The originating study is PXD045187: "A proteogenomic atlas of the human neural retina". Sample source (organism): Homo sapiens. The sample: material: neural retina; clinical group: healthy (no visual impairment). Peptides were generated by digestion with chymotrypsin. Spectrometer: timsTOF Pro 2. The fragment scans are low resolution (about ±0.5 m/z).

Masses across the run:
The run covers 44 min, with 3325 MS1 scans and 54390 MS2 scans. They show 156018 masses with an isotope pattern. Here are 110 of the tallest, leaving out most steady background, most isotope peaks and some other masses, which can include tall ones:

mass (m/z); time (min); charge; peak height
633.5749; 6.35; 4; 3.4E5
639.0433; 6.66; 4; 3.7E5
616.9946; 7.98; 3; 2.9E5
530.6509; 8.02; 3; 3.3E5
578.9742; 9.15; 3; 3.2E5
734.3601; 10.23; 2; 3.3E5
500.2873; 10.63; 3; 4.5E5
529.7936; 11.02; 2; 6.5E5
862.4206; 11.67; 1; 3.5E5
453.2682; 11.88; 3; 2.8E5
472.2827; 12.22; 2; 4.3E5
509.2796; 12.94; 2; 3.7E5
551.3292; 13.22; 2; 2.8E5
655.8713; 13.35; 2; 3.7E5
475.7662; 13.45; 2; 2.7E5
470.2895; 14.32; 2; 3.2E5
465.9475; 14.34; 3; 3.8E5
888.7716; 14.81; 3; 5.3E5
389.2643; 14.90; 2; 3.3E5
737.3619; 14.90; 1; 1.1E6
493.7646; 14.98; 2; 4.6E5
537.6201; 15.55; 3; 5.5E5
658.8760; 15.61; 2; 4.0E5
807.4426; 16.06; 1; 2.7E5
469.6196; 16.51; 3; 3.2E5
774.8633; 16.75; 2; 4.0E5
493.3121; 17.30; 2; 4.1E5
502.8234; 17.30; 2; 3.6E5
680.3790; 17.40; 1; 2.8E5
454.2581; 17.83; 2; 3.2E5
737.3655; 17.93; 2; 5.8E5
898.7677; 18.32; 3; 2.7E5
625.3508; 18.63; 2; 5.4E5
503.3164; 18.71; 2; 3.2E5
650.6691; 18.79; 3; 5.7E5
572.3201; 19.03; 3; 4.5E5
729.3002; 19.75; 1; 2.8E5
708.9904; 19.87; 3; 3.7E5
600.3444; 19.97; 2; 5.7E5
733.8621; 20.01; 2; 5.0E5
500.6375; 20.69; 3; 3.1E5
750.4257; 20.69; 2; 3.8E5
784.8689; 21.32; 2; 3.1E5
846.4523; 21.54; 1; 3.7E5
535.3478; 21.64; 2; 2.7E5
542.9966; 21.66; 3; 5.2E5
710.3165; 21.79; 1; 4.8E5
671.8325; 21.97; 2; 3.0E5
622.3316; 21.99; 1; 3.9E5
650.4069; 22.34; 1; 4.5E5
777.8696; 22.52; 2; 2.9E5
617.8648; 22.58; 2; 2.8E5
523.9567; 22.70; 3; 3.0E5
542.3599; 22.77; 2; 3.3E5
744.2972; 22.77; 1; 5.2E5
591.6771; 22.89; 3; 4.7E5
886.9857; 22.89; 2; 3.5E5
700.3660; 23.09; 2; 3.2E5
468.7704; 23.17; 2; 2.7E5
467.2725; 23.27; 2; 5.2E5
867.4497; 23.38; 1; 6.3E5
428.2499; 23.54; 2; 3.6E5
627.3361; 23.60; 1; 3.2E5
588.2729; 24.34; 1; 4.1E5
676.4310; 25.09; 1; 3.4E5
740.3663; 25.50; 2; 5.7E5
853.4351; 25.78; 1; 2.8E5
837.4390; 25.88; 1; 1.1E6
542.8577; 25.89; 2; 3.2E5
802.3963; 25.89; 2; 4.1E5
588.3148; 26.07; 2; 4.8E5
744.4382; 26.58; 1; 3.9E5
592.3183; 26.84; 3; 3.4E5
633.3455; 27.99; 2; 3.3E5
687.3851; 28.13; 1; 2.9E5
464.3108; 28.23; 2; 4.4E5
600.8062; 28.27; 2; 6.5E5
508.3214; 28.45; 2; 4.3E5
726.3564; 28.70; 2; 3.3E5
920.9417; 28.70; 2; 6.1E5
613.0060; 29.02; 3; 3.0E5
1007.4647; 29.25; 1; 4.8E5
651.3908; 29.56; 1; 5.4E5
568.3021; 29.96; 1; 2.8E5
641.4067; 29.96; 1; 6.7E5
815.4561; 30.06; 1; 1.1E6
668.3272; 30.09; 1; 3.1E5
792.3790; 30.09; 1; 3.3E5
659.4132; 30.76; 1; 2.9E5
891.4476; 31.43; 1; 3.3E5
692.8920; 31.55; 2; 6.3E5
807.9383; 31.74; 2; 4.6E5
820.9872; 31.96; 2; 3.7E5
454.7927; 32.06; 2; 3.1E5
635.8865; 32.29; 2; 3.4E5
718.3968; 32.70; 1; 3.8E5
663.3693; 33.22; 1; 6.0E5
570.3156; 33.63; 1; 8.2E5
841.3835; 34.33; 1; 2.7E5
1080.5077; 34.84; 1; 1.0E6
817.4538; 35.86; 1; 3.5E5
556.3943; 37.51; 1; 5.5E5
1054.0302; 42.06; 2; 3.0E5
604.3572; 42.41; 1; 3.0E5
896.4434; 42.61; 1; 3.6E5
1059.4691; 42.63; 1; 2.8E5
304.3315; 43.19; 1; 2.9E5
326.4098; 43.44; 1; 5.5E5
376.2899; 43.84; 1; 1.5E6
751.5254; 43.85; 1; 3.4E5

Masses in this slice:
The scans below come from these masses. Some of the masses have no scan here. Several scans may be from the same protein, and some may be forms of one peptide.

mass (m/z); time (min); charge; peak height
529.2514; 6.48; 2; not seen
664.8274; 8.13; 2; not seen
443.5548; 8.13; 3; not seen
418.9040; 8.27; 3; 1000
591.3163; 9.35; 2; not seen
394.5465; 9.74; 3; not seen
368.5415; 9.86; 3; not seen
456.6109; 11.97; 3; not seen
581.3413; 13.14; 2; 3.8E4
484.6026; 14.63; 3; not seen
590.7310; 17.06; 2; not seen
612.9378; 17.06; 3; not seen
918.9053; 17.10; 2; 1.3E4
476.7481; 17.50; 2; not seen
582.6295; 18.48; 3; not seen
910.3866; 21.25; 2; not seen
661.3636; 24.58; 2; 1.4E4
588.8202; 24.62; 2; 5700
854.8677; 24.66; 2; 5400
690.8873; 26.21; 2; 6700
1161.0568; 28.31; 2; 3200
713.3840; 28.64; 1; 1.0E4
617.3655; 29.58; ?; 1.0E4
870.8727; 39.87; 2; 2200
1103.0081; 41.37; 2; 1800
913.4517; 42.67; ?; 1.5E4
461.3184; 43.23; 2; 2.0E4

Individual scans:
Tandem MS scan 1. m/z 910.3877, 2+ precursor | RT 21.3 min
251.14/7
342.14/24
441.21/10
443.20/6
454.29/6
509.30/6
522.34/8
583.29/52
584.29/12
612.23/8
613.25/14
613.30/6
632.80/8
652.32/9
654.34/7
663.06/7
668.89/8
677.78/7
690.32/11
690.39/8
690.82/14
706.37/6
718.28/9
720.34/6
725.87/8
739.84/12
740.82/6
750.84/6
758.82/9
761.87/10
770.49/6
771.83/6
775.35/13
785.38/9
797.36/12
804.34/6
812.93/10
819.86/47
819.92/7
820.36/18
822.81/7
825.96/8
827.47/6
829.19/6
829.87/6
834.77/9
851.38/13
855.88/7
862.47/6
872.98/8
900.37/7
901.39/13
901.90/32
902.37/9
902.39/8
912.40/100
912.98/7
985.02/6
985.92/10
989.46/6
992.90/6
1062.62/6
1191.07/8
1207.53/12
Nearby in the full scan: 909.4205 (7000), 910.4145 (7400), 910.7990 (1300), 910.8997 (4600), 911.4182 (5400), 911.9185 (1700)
Matches:
1) (pyro)-QDLKDHMREAGDVC(cam)Y	0.99
Protein: Serine/arginine-rich splicing factor 1 (SRSF1, Q07955) (or a close relative)
Assigned peaks: 342.14: y2 +C(cam)Y | 441.21: y3 +V | 613.25: y5 +GD | 797.36: y13^2+ | 583.29: b5 | 720.34: b6 +H | 851.38: b7 +M | 1207.53: b10 +REA | 632.80: b11^2+ +G | 690.32: b12^2+ +D | 739.84: b13^2+ +V | 819.86: b14^2+ +C(cam) | 989.46: b8-18 | 901.39: precursor-18^2+ | 584.29: b5 M+1

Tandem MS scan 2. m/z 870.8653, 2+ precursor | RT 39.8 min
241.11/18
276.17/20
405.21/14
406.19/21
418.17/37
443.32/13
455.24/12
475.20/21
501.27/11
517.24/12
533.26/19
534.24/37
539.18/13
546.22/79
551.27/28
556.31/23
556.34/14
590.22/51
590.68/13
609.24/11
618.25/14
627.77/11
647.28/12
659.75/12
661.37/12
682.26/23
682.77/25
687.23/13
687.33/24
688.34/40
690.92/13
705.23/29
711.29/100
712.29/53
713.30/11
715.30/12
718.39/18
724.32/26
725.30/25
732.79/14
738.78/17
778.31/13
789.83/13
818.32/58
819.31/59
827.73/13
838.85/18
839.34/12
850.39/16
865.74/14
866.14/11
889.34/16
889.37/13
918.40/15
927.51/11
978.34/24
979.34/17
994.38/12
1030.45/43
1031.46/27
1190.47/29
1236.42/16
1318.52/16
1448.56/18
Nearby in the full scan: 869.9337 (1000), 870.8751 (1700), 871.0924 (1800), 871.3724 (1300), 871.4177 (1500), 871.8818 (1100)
Matches:
1) LVPDMMDDIC(cam)QEQF	0.90
Protein: KH domain-containing, RNA-binding, signal transduction-associated protein 1 (KHDRBS1, Q07666)
Assigned peaks: 551.27: y4 | 711.29: y5 +C(cam) | 556.31: b5 | 687.33: b6 +M | 1030.45: b9 +DDI | 1190.47: b10 +C(cam) | 1318.52: b11 +Q | 276.17: y2-18 | 405.21: y3-18 | 406.19: y3-17 | 533.26: y4-18 | 534.24: y4-17 | 889.34: a8 | 712.29: y5 M+1 | 1031.46: b9 M+1

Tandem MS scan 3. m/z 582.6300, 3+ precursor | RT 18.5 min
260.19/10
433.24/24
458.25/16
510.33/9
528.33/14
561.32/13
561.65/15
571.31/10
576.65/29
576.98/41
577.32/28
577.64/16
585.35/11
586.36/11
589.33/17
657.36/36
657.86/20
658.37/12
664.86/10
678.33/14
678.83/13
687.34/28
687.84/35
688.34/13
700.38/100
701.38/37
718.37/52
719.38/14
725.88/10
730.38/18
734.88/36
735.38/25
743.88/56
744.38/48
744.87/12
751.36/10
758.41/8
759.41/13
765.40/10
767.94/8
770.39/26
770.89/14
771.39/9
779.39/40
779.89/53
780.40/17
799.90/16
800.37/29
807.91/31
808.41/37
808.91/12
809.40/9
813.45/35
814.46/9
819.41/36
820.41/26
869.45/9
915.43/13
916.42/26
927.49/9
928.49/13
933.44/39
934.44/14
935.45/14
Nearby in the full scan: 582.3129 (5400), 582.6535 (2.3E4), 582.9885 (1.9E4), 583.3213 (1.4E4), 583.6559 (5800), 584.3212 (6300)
Matches:
1) KQATVGDINTERPGM(ox)L	0.98
Protein: Acyl-CoA-binding protein (DBI, P07108)
Assigned peaks: 433.24: y4 | 589.33: y5 +R | 718.37: y6 +E | 819.41: y7 +T | 933.44: y8 +N | 528.33: b5 | 585.35: b6 +G | 700.38: b7 +D | 813.45: b8 +I | 927.49: b9 +N | 657.36: b12^2+ +TER | 734.88: b14^2+ +PG | 807.91: b15^2+ +M(ox) | 571.31: y5-18 | 510.33: b5-18 | 576.98: precursor-18^3+ | 701.38: b7 M+1 | 719.38: y6 M+1 | 814.46: b8 M+1 | 934.44: y8 M+1

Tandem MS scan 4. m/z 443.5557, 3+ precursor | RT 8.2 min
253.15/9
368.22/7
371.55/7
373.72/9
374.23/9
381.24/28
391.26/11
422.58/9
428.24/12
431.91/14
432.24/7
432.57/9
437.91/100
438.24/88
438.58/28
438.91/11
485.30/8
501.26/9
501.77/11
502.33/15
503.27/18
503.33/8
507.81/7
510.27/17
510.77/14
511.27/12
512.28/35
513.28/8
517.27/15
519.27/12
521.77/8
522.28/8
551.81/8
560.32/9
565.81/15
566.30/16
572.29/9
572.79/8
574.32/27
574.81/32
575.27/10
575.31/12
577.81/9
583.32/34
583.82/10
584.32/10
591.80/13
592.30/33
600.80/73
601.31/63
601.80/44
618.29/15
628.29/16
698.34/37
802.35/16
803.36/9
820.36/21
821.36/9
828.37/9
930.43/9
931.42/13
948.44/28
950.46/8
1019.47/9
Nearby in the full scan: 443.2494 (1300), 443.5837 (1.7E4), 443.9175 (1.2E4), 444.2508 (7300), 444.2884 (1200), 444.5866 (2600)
Matches:
1) KGTSKEDAMKAY	0.99
Protein: Acyl-CoA-binding protein (DBI, P07108)
Assigned peaks: 253.15: y2 +AY | 381.24: y3 +K | 512.28: y4 +M | 583.32: y5 +A | 698.34: y6 +D | 521.77: y9^2+ +SKE | 572.29: y10^2+ +T | 600.80: y11^2+ +G | 374.23: b4 | 502.33: b5 +K | 373.72: b7^2+ +ED | 948.44: b9 +AM | 574.32: b11^2+ +KA | 566.30: y5-17 | 485.30: b5-17 | 930.43: b9-18 | 437.91: precursor-18^3+ | 513.28: y4 M+1

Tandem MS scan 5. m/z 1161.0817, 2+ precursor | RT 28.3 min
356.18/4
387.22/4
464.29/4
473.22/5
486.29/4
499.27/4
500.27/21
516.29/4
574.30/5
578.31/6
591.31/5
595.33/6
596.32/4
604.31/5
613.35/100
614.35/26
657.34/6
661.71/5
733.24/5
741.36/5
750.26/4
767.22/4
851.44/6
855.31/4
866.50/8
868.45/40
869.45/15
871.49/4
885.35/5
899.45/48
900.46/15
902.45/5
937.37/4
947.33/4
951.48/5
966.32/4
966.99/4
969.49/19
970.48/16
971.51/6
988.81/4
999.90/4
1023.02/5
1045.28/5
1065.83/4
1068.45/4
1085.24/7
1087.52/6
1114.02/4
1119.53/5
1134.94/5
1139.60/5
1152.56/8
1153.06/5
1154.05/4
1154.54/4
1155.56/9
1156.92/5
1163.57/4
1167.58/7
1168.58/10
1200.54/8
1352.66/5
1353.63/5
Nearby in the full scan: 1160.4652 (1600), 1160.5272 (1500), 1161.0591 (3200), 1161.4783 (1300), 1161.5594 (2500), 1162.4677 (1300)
Matches:
1) QSGQVLPSATPTPSAPPTSQQEL	0.90
Protein: Nuclear receptor coactivator 5 (NCOA5, Q9HCD5)
Assigned peaks: 604.31: y5 | 899.45: y8 +PPT | 970.48: y9 +A | 1154.54: y11 +PS | 1352.66: y13 +PT | 500.27: b5 | 613.35: b6 +L | 868.45: b9 +PSA | 969.49: b10 +T | 1167.58: b12 +PT | 499.27: y4-18 | 595.33: b6-18 | 851.44: b9-17 | 951.48: b10-18 | 1139.60: a12 | 614.35: b6 M+1 | 869.45: b9 M+1 | 900.46: y8 M+1 | 971.51: y9 M+1

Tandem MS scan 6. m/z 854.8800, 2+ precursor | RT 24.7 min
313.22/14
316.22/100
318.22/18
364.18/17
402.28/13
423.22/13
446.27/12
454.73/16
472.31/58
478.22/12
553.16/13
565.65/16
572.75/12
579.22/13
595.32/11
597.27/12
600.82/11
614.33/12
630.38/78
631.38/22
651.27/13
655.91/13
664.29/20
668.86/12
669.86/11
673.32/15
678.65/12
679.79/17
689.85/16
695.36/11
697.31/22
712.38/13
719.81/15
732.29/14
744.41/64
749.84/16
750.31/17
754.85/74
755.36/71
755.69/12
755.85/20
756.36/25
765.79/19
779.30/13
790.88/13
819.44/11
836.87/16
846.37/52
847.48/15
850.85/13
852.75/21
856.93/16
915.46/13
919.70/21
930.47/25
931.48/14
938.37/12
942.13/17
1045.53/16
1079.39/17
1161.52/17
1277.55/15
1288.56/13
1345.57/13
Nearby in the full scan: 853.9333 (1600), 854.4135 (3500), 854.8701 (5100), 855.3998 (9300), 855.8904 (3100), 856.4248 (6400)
Matches:
1) EAYGQDDWNGTRPSL	0.99
Protein: KH domain-containing, RNA-binding, signal transduction-associated protein 1 (KHDRBS1, Q07666)
Assigned peaks: 316.22: y3 +PSL | 472.31: y4 +R | 630.38: y6 +GT | 744.41: y7 +N | 930.47: y8 +W | 1045.53: y9 +D | 1288.56: y11 +QD | 1345.57: y12 +G | 673.32: y12^2+ | 754.85: y13^2+ +Y | 364.18: b3 +EAY | 664.29: b6 +GQD | 779.30: b7 +D | 1079.39: b9 +WN | 846.37: precursor-18^2+ | 631.38: y6 M+1 | 931.48: y8 M+1

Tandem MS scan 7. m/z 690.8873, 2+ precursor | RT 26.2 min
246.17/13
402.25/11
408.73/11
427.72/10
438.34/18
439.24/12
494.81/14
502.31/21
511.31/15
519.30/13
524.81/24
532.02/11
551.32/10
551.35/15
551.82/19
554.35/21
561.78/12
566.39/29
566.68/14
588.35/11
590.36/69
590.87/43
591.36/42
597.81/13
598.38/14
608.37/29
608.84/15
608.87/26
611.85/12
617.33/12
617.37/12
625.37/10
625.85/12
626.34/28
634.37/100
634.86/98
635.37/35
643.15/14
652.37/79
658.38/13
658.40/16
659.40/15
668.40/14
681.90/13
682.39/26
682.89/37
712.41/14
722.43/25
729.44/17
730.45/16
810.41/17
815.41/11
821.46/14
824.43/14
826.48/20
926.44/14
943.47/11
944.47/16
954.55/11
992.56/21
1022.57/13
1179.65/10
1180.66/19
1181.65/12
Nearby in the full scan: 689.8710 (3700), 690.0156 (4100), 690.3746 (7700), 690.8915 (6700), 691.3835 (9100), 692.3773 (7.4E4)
Matches:
1) IPVKQYPKFNF	0.99
Protein: KH domain-containing, RNA-binding, signal transduction-associated protein 1 (KHDRBS1, Q07666) (or a close relative)
Assigned peaks: 652.37: y5 | 815.41: y6 +Y | 943.47: y7 +Q | 634.37: y10^2+ +PVK | 438.34: b4 | 566.39: b5 +Q | 729.44: b6 +Y | 826.48: b7 +P | 954.55: b8 +K | 926.44: y7-17 | 712.41: b6-17 | 681.90: precursor-18^2+

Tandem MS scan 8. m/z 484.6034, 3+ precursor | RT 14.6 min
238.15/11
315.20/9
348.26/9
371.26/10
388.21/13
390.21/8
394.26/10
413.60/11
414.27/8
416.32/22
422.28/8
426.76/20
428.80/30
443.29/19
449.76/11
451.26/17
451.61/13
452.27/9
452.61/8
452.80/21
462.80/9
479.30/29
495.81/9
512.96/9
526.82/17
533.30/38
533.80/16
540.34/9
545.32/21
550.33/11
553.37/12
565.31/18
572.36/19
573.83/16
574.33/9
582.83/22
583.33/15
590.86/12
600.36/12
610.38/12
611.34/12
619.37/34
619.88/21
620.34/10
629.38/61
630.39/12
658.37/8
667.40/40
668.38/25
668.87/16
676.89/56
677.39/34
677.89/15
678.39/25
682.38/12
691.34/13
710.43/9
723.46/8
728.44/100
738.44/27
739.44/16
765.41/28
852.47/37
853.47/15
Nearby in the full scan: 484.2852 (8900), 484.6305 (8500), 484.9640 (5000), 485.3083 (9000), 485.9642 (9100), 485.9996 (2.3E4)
Matches:
1) VDGKSINAGGHKVGL	0.99
Protein: Non-selective voltage-gated ion channel VDAC2 (VDAC2, P45880)
Assigned peaks: 416.32: y4 | 553.37: y5 +H | 610.38: y6 +G | 667.40: y7 +G | 738.44: y8 +A | 852.47: y9 +N | 426.76: y9^2+ | 526.82: y11^2+ +SI | 590.86: y12^2+ +K | 619.37: y13^2+ +G | 676.89: y14^2+ +D | 600.36: b6 | 582.83: b12^2+ | 739.44: y8 M+1 | 853.47: y9 M+1

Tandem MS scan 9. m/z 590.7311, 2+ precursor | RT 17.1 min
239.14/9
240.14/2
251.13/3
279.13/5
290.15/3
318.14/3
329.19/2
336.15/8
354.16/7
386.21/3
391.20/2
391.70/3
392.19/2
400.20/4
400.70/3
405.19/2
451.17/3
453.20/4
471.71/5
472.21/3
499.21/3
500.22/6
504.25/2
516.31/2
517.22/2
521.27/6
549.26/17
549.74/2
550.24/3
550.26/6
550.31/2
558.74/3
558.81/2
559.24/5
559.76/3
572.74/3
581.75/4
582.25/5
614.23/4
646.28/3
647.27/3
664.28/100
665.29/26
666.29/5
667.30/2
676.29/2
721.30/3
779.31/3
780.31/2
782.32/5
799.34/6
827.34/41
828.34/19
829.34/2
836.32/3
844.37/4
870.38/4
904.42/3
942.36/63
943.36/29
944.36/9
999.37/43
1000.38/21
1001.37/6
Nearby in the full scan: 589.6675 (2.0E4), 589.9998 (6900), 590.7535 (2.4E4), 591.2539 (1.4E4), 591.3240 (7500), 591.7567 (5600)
Matches:
1) GRDGYDYDGY	0.99
Protein: Serine/arginine-rich splicing factor 1 (SRSF1, Q07955)
Assigned peaks: 239.14: y2 +GY | 354.16: y3 +D | 517.22: y4 +Y | 329.19: b3 +GRD | 386.21: b4 +G | 549.26: b5 +Y | 664.28: b6 +D | 827.34: b7 +Y | 942.36: b8 +D | 999.37: b9 +G | 336.15: y3-18 | 499.21: y4-18 | 614.23: y5-18 | 646.28: b6-18 | 521.27: a5 | 799.34: a7 | 665.29: b6 M+1 | 828.34: b7 M+1 | 943.36: b8 M+1 | 1000.38: b9 M+1

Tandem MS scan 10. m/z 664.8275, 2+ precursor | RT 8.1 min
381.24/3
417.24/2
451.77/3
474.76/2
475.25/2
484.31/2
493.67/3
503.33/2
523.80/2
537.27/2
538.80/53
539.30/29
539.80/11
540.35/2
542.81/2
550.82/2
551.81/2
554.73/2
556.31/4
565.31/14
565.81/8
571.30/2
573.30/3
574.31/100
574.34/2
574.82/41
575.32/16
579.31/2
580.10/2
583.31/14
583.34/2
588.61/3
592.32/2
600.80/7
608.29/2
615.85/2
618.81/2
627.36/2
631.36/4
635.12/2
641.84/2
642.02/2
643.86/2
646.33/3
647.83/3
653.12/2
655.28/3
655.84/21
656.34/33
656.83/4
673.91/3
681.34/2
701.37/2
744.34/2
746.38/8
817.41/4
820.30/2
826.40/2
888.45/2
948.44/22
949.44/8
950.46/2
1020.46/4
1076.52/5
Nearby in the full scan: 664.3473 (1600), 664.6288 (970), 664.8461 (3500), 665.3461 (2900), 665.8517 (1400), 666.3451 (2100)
The same neutral mass as scan 4, in a different charge state and at about the same time. The peaks in common include scan 4's b9, b11^2+, y3, y5 and y11^2+.
Matches:
1) KGTSKEDAMKAY	0.99
Protein: Acyl-CoA-binding protein (DBI, P07108)
Assigned peaks: 381.24: y3 +KAY | 583.31: y5 +AM | 600.80: y11^2+ | 631.36: b6 | 746.38: b7 +D | 817.41: b8 +A | 948.44: b9 +M | 1076.52: b10 +K | 538.80: b10^2+ | 574.31: b11^2+ +A | 565.31: y5-18 | 484.31: b5-18 | 655.84: precursor-18^2+ | 949.44: b9 M+1

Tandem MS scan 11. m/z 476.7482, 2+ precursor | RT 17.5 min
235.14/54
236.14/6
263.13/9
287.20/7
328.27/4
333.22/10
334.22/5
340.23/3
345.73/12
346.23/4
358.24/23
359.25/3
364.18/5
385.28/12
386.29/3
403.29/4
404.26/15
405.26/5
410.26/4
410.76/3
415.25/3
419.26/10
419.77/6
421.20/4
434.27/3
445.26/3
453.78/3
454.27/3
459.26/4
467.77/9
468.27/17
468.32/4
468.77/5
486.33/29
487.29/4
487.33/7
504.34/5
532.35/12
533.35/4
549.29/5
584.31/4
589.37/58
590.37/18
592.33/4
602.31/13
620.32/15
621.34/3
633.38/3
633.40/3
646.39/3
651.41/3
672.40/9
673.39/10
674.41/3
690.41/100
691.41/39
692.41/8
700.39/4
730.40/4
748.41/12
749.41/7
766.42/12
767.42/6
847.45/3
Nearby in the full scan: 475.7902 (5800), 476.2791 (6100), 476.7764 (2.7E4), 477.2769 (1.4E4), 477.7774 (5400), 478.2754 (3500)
Matches:
1) DFTGKAKW	0.99
Protein: Acyl-CoA-binding protein (DBI, P07108)
Assigned peaks: 333.22: y2 +KW | 404.26: y3 +A | 532.35: y4 +K | 589.37: y5 +G | 690.41: y6 +T | 345.73: y6^2+ | 419.26: y7^2+ +F | 263.13: b2 +DF | 364.18: b3 +T | 421.20: b4 +G | 549.29: b5 +K | 620.32: b6 +A | 748.41: b7 +K | 672.40: y6-18 | 673.39: y6-17 | 602.31: b6-18 | 730.40: b7-18 | 235.14: a2 | 592.33: a6 | 467.77: precursor-18^2+ | 405.26: y3 M+1 | 533.35: y4 M+1 | 590.37: y5 M+1 | 621.34: b6 M+1 | 674.41: y6-17 M+1 | 691.41: y6 M+1 | 749.41: b7 M+1

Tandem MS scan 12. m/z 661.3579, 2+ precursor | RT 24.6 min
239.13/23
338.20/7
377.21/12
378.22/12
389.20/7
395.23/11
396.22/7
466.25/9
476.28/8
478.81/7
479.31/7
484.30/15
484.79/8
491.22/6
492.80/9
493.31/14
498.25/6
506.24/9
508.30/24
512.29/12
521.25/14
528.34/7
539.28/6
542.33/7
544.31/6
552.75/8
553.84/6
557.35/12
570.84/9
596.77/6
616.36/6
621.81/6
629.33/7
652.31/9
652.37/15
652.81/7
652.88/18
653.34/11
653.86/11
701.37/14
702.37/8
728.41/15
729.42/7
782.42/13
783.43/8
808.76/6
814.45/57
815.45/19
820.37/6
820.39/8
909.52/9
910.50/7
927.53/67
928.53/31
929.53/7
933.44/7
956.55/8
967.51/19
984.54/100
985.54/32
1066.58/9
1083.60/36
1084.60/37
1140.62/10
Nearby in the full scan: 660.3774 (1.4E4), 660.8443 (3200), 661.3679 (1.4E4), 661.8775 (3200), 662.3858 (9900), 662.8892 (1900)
Matches:
1) AKVNNSSLIGVGY	0.99
Protein: Non-selective voltage-gated ion channel VDAC2 (VDAC2, P45880)
Assigned peaks: 239.13: y2 +GY | 338.20: y3 +V | 508.30: y5 +IG | 909.52: y9 | 701.37: b7 | 814.45: b8 +L | 927.53: b9 +I | 984.54: b10 +G | 492.80: b10^2+ | 1083.60: b11 +V | 542.33: b11^2+ | 1140.62: b12 +G | 570.84: b12^2+ | 377.21: y4-18 | 491.22: y5-17 | 967.51: b10-17 | 1066.58: b11-17 | 956.55: a10 | 395.23: y4 or b4-18 | 652.37: precursor-18^2+ | 702.37: b7 M+1 | 815.45: b8 M+1 | 928.53: b9 M+1 | 985.54: b10 M+1

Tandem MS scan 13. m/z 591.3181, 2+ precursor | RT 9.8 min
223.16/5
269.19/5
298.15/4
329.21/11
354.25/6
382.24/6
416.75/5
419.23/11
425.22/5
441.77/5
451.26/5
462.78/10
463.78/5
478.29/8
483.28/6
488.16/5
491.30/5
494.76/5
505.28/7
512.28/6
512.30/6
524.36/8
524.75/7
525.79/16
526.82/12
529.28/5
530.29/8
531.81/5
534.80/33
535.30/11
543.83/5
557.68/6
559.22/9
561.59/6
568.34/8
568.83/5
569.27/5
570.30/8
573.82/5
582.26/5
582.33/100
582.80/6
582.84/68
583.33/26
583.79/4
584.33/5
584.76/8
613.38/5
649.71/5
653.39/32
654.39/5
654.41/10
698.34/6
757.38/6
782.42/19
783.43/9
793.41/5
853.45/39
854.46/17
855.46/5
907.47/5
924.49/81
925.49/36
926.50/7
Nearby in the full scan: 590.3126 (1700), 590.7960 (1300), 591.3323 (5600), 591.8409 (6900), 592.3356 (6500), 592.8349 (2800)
Matches:
1) EKAAEEVRHL	0.99
Protein: Acyl-CoA-binding protein (DBI, P07108)
Assigned peaks: 269.19: y2 +HL | 425.22: y3 +R | 524.36: y4 +V | 653.39: y5 +E | 782.42: y6 +E | 853.45: y7 +A | 924.49: y8 +A | 462.78: y8^2+ | 329.21: b3 +EKA | 529.28: b5 +AE | 757.38: b7 +EV | 525.79: b9^2+ +RH | 907.47: y8-17 | 382.24: b4-18 | 512.30: b5-17 | 582.33: precursor-18^2+ | 654.39: y5 M+1 | 783.43: y6 M+1 | 854.46: y7 M+1 | 925.49: y8 M+1

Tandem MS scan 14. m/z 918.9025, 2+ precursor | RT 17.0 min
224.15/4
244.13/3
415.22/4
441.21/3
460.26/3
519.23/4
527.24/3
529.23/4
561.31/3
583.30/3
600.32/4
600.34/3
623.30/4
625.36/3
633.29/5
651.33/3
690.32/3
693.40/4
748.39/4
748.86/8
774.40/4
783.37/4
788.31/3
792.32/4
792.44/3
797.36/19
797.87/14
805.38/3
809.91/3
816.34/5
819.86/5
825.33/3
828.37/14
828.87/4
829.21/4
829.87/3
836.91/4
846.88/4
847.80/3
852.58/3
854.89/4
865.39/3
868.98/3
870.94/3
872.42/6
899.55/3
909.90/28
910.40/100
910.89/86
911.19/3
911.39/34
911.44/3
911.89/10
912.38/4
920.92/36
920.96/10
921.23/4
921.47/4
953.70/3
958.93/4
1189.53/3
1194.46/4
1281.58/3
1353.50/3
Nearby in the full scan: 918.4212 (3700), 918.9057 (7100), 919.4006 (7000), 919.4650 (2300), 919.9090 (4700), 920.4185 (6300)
Compared with scan 1, the neutral mass is about 17.03 Da heavier. The peaks in common include scan 1's y3 and y13^2+. Shifted by that mass, divided by the ion's charge: that scan's b5 to 600.32, b14^2+ to 828.37.
Matches:
1) QDLKDHMREAGDVC(cam)Y	0.99
Protein: Serine/arginine-rich splicing factor 1 (SRSF1, Q07955) (or a close relative)
Assigned peaks: 441.21: y3 +VC(cam)Y | 797.36: y13^2+ | 854.89: y14^2+ +D | 244.13: b2 +QD | 600.32: b5 +LKD | 1281.58: b11 | 828.37: b14^2+ +DVC(cam) | 583.30: b5-17 | 909.90: precursor-18^2+

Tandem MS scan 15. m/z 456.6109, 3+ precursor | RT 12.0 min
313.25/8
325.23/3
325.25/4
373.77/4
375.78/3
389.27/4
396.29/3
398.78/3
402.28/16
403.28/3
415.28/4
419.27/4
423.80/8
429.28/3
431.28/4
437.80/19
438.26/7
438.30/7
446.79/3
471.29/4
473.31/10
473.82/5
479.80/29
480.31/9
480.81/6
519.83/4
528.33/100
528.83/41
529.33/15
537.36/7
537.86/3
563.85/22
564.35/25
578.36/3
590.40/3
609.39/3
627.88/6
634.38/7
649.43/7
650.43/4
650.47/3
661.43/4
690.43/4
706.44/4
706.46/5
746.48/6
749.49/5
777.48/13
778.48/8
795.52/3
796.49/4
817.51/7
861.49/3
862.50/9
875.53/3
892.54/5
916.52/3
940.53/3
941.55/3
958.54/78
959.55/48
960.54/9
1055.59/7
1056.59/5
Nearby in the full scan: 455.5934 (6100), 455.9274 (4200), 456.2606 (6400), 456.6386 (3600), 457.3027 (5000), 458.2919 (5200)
Matches:
1) LKAPPARPVKGAY	0.99
Protein: KH domain-containing, RNA-binding, signal transduction-associated protein 1 (KHDRBS1, Q07666)
Assigned peaks: 438.26: y4 | 537.36: y5 +V | 634.38: y6 +P | 861.49: y8 +AR | 431.28: y8^2+ | 958.54: y9 +P | 479.80: y9^2+ | 1055.59: y10 +P | 528.33: y10^2+ | 563.85: y11^2+ +A | 627.88: y12^2+ +K | 313.25: b3 +LKA | 578.36: b6 +PPA | 959.55: y9 M+1 | 1056.59: y10 M+1

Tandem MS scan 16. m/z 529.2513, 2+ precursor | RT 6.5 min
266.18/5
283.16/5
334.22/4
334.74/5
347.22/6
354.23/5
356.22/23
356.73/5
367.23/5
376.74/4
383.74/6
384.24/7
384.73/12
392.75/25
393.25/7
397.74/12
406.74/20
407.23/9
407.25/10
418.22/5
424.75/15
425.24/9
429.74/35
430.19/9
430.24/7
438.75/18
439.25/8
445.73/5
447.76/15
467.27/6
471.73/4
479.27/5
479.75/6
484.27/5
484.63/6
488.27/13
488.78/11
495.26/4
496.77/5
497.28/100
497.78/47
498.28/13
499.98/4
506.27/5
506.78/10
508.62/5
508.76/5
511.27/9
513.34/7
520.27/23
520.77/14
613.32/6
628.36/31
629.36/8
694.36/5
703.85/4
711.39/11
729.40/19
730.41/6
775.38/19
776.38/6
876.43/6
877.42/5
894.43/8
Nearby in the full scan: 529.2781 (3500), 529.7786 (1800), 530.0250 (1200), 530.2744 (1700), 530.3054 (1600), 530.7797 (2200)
Matches:
1) VRKEDM(ox)TY	0.99
Protein: Serine/arginine-rich splicing factor 1 (SRSF1, Q07955)
Assigned peaks: 283.16: y2 +TY | 430.19: y3 +M(ox) | 479.75: y7^2+ | 384.24: b3 +VRK | 513.34: b4 +E | 628.36: b5 +D | 775.38: b6 +M(ox) | 876.43: b7 +T | 438.75: b7^2+ | 367.23: b3-17 | 495.26: b4-18 | 429.74: b7-18^2+ | 356.22: a3 | 520.27: precursor-18^2+ | 629.36: b5 M+1 | 776.38: b6 M+1

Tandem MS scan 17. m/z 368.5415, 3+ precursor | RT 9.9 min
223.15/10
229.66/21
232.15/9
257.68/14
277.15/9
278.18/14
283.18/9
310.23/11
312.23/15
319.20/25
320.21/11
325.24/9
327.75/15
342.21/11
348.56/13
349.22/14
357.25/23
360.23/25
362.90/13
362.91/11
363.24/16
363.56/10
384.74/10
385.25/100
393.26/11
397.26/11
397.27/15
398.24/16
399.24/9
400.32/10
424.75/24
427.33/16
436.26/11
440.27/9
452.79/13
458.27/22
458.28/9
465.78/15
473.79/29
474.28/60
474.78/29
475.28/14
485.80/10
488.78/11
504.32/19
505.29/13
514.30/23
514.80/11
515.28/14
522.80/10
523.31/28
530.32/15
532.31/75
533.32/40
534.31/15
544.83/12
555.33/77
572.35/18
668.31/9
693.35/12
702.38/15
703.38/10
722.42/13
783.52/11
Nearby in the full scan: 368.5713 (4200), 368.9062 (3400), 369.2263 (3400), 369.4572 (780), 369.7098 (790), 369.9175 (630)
Matches:
1) RVEFPRSGR	0.99
Protein: Serine/arginine-rich splicing factor 1 (SRSF1, Q07955)
Assigned peaks: 232.15: y2 +GR | 319.20: y3 +S | 572.35: y5 +PR | 360.23: y6^2+ +F | 424.75: y7^2+ +E | 474.28: y8^2+ +V | 385.25: b3 +RVE | 532.31: b4 +F | 393.26: b6^2+ +PR | 555.33: y5-17 | 357.25: a3

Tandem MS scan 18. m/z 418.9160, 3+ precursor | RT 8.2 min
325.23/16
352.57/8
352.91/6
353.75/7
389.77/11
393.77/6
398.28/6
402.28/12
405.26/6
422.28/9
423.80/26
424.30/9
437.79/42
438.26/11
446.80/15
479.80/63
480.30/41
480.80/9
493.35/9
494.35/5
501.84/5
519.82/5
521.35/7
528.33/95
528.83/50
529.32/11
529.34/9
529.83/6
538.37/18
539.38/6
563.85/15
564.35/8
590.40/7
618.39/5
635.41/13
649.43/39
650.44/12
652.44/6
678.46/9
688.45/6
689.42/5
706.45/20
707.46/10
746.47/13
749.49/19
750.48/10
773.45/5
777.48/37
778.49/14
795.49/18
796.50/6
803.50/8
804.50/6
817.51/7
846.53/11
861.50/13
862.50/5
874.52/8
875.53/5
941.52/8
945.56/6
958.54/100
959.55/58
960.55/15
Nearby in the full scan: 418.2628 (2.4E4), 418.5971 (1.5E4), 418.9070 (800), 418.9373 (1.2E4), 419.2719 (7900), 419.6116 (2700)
Relative to scan 15, the neutral mass is about 113.08 Da lighter. Recurring here: scan 15's y4, y8, y9, y9^2+, y10^2+ and y11^2+.
Matches:
1) KAPPARPVKGAY	0.99
Protein: KH domain-containing, RNA-binding, signal transduction-associated protein 1 (KHDRBS1, Q07666)
Assigned peaks: 438.26: y4 | 861.50: y8 | 958.54: y9 +P | 479.80: y9^2+ | 528.33: y10^2+ +P | 563.85: y11^2+ +A | 817.51: b8 | 945.56: b9 +K | 501.84: b10^2+ +G | 862.50: y8 M+1 | 959.55: y9 M+1

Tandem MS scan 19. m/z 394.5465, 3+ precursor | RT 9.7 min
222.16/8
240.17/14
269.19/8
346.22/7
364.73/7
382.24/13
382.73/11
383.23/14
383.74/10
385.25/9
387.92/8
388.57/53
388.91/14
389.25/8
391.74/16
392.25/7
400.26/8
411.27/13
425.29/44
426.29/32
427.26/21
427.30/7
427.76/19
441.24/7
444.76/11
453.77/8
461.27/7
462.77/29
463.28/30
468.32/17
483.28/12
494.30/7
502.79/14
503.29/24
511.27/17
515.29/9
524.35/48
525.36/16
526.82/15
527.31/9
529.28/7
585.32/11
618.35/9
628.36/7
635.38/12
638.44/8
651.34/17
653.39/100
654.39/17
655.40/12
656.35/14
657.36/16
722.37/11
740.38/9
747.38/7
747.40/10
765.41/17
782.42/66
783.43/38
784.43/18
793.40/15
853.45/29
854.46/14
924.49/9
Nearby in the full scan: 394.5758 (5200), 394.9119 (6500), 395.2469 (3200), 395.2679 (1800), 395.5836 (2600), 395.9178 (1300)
Same neutral mass as scan 13, at another charge and at about the same time. The peaks in common include scan 13's y2, y3, y4, y5, y6, y7, y8 and y8^2+.
Matches:
1) EKAAEEVRHL	0.99
Protein: Acyl-CoA-binding protein (DBI, P07108)
Assigned peaks: 269.19: y2 +HL | 425.29: y3 +R | 524.35: y4 +V | 653.39: y5 +E | 782.42: y6 +E | 391.74: y6^2+ | 853.45: y7 +A | 924.49: y8 +A | 462.77: y8^2+ | 526.82: y9^2+ +K | 400.26: b4 | 529.28: b5 +E | 765.41: y6-17 | 453.77: y8-18^2+ | 240.17: b2-18 | 382.24: b4-18 | 511.27: b5-18 | 388.57: precursor-18^3+ | 525.36: y4 M+1 | 654.39: y5 M+1 | 783.43: y6 M+1 | 854.46: y7 M+1

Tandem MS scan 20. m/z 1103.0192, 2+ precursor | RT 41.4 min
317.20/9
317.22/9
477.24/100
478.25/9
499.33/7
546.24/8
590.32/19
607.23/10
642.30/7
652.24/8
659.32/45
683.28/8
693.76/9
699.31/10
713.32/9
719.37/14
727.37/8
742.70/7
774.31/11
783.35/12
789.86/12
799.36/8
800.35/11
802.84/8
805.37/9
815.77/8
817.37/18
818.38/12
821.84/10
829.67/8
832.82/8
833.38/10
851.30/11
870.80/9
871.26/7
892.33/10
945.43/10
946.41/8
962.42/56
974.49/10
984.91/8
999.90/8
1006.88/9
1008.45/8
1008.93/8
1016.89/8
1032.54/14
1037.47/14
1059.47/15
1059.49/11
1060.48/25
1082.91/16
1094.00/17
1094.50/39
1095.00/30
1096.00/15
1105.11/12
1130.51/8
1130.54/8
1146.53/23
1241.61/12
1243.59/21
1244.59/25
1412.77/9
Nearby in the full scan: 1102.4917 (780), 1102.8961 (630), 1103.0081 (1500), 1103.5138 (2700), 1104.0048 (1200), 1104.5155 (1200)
Matches:
1) NTDNTLGTEIAIEDQIC(cam)QGL	0.99
Protein: Non-selective voltage-gated ion channel VDAC2 (VDAC2, P45880)
Assigned peaks: 317.22: y3 +QGL | 477.24: y4 +C(cam) | 590.32: y5 +I | 833.38: y7 +DQ | 962.42: y8 +E | 1146.53: y10 +AI | 546.24: b5 | 659.32: b6 +L | 817.37: b8 +GT | 946.41: b9 +E | 1059.47: b10 +I | 1130.51: b11 +A | 1243.59: b12 +I | 945.43: y8-17 | 1241.61: y11-18 | 642.30: b6-17 | 699.31: b7-17 | 799.36: b8-18 | 800.35: b8-17 | 1094.50: precursor-18^2+ | 478.25: y4 M+1

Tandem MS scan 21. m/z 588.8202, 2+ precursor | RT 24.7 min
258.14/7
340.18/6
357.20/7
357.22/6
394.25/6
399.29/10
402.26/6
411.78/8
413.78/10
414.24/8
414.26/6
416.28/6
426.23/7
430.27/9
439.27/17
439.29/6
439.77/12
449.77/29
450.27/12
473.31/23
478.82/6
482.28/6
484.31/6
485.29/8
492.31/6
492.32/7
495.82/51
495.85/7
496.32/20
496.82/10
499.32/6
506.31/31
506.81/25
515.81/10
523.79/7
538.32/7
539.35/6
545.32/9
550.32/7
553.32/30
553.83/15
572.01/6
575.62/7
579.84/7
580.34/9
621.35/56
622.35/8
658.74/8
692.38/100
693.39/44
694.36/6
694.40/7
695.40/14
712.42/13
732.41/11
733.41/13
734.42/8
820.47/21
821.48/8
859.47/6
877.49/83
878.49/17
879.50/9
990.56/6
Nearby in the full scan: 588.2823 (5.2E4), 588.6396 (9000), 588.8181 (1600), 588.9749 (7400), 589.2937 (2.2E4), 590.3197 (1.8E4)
Matches:
1) ADLGKAARDIF	0.99
Protein: Non-selective voltage-gated ion channel VDAC2 (VDAC2, P45880)
Assigned peaks: 394.25: y3 +DIF | 550.32: y4 +R | 621.35: y5 +A | 692.38: y6 +A | 820.47: y7 +K | 877.49: y8 +G | 439.27: y8^2+ | 990.56: y9 +L | 495.82: y9^2+ | 553.32: y10^2+ +D | 357.20: b4 | 485.29: b5 +K | 449.77: b9^2+ | 506.31: b10^2+ +I | 859.47: y8-18 | 538.32: b6-18 | 579.84: precursor-18^2+ | 622.35: y5 M+1 | 693.39: y6 M+1 | 821.48: y7 M+1 | 878.49: y8 M+1

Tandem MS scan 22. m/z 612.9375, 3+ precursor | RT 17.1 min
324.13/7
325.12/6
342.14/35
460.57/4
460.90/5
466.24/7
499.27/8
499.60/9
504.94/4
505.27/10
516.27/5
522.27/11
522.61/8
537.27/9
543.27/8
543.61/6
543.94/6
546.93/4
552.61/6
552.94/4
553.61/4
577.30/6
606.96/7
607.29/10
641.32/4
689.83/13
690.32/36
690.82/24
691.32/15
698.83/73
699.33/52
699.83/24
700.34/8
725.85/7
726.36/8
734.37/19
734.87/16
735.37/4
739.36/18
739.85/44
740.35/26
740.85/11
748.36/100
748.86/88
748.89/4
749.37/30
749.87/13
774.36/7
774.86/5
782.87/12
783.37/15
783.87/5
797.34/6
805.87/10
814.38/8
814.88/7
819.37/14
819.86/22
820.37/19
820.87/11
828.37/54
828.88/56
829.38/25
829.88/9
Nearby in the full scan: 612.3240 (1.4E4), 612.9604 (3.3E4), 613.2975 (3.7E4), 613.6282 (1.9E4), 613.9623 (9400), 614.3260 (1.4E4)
Against scan 1, the neutral mass is about 17.03 Da heavier. Shared peaks include scan 1's y2 and y13^2+. Moved by the same mass, divided by the ion's charge: scan 1's b11^2+ to 641.32, b12^2+ to 698.83, b13^2+ to 748.36, b14^2+ to 828.37.
Matches:
1) QDLKDHMREAGDVC(cam)Y	0.99
Protein: Serine/arginine-rich splicing factor 1 (SRSF1, Q07955) (or a close relative)
Assigned peaks: 342.14: y2 +C(cam)Y | 797.34: y13^2+ | 577.30: b9^2+ | 641.32: b11^2+ +AG | 698.83: b12^2+ +D | 748.36: b13^2+ +V | 828.37: b14^2+ +C(cam) | 324.13: y2-18 | 689.83: b12-18^2+ | 739.36: b13-18^2+ | 819.37: b14-18^2+ | 607.29: precursor-18^3+

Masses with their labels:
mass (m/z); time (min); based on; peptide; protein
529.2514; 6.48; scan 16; VRKEDM(ox)TY; SRSF1
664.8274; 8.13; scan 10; KGTSKEDAMKAY; DBI
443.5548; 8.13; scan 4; KGTSKEDAMKAY; DBI
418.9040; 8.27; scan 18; KAPPARPVKGAY; KHDRBS1
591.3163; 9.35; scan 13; EKAAEEVRHL; DBI
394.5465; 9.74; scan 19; EKAAEEVRHL; DBI
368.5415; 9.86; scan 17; RVEFPRSGR; SRSF1
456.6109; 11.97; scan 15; LKAPPARPVKGAY; KHDRBS1
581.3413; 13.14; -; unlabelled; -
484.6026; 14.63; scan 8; VDGKSINAGGHKVGL; VDAC2
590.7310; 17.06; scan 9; GRDGYDYDGY; SRSF1
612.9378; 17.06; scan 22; QDLKDHMREAGDVC(cam)Y; SRSF1 (or a close relative)
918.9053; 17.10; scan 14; QDLKDHMREAGDVC(cam)Y; SRSF1 (or a close relative)
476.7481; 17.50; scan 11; DFTGKAKW; DBI
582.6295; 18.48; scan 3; KQATVGDINTERPGM(ox)L; DBI
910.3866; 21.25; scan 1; (pyro)-QDLKDHMREAGDVC(cam)Y; SRSF1 (or a close relative)
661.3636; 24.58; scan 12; AKVNNSSLIGVGY; VDAC2
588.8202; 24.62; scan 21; ADLGKAARDIF; VDAC2
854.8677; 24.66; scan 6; EAYGQDDWNGTRPSL; KHDRBS1
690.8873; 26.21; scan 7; IPVKQYPKFNF; KHDRBS1 (or a close relative)
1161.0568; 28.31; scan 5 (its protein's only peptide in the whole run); QSGQVLPSATPTPSAPPTSQQEL; NCOA5 (rests on one peptide)
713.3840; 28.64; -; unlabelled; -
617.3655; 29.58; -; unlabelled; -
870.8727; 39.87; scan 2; LVPDMMDDIC(cam)QEQF; KHDRBS1
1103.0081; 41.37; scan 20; NTDNTLGTEIAIEDQIC(cam)QGL; VDAC2
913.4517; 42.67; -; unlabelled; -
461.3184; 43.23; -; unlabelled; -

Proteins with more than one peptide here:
- Scans 1, 9, 14, 16, 17 and 22: 4 peptides of Serine/arginine-rich splicing factor 1 (SRSF1, Q07955). These scans cover residues 73-82, 85-93, 135-149 and 163-170 of its 248 residues. 1 of the peptides could also come from a close relative.
- Scans 2, 6, 7, 15 and 18: 5 peptides of KH domain-containing, RNA-binding, signal transduction-associated protein 1 (KHDRBS1, Q07666). These scans cover residues 162-172, 255-268 and 409-435 of its 443 residues. 1 of the peptides could also come from a close relative.
- Scans 3, 4, 10, 11, 13 and 19: 4 peptides of Acyl-CoA-binding protein (DBI, P07108). These scans cover residues 7-16, 33-56 and 63-74 of its 87 residues.
- Scans 8, 12, 20 and 21: 4 peptides of Non-selective voltage-gated ion channel VDAC2 (VDAC2, P45880). These scans cover residues 19-29, 87-106, 246-258 and 274-288 of its 294 residues.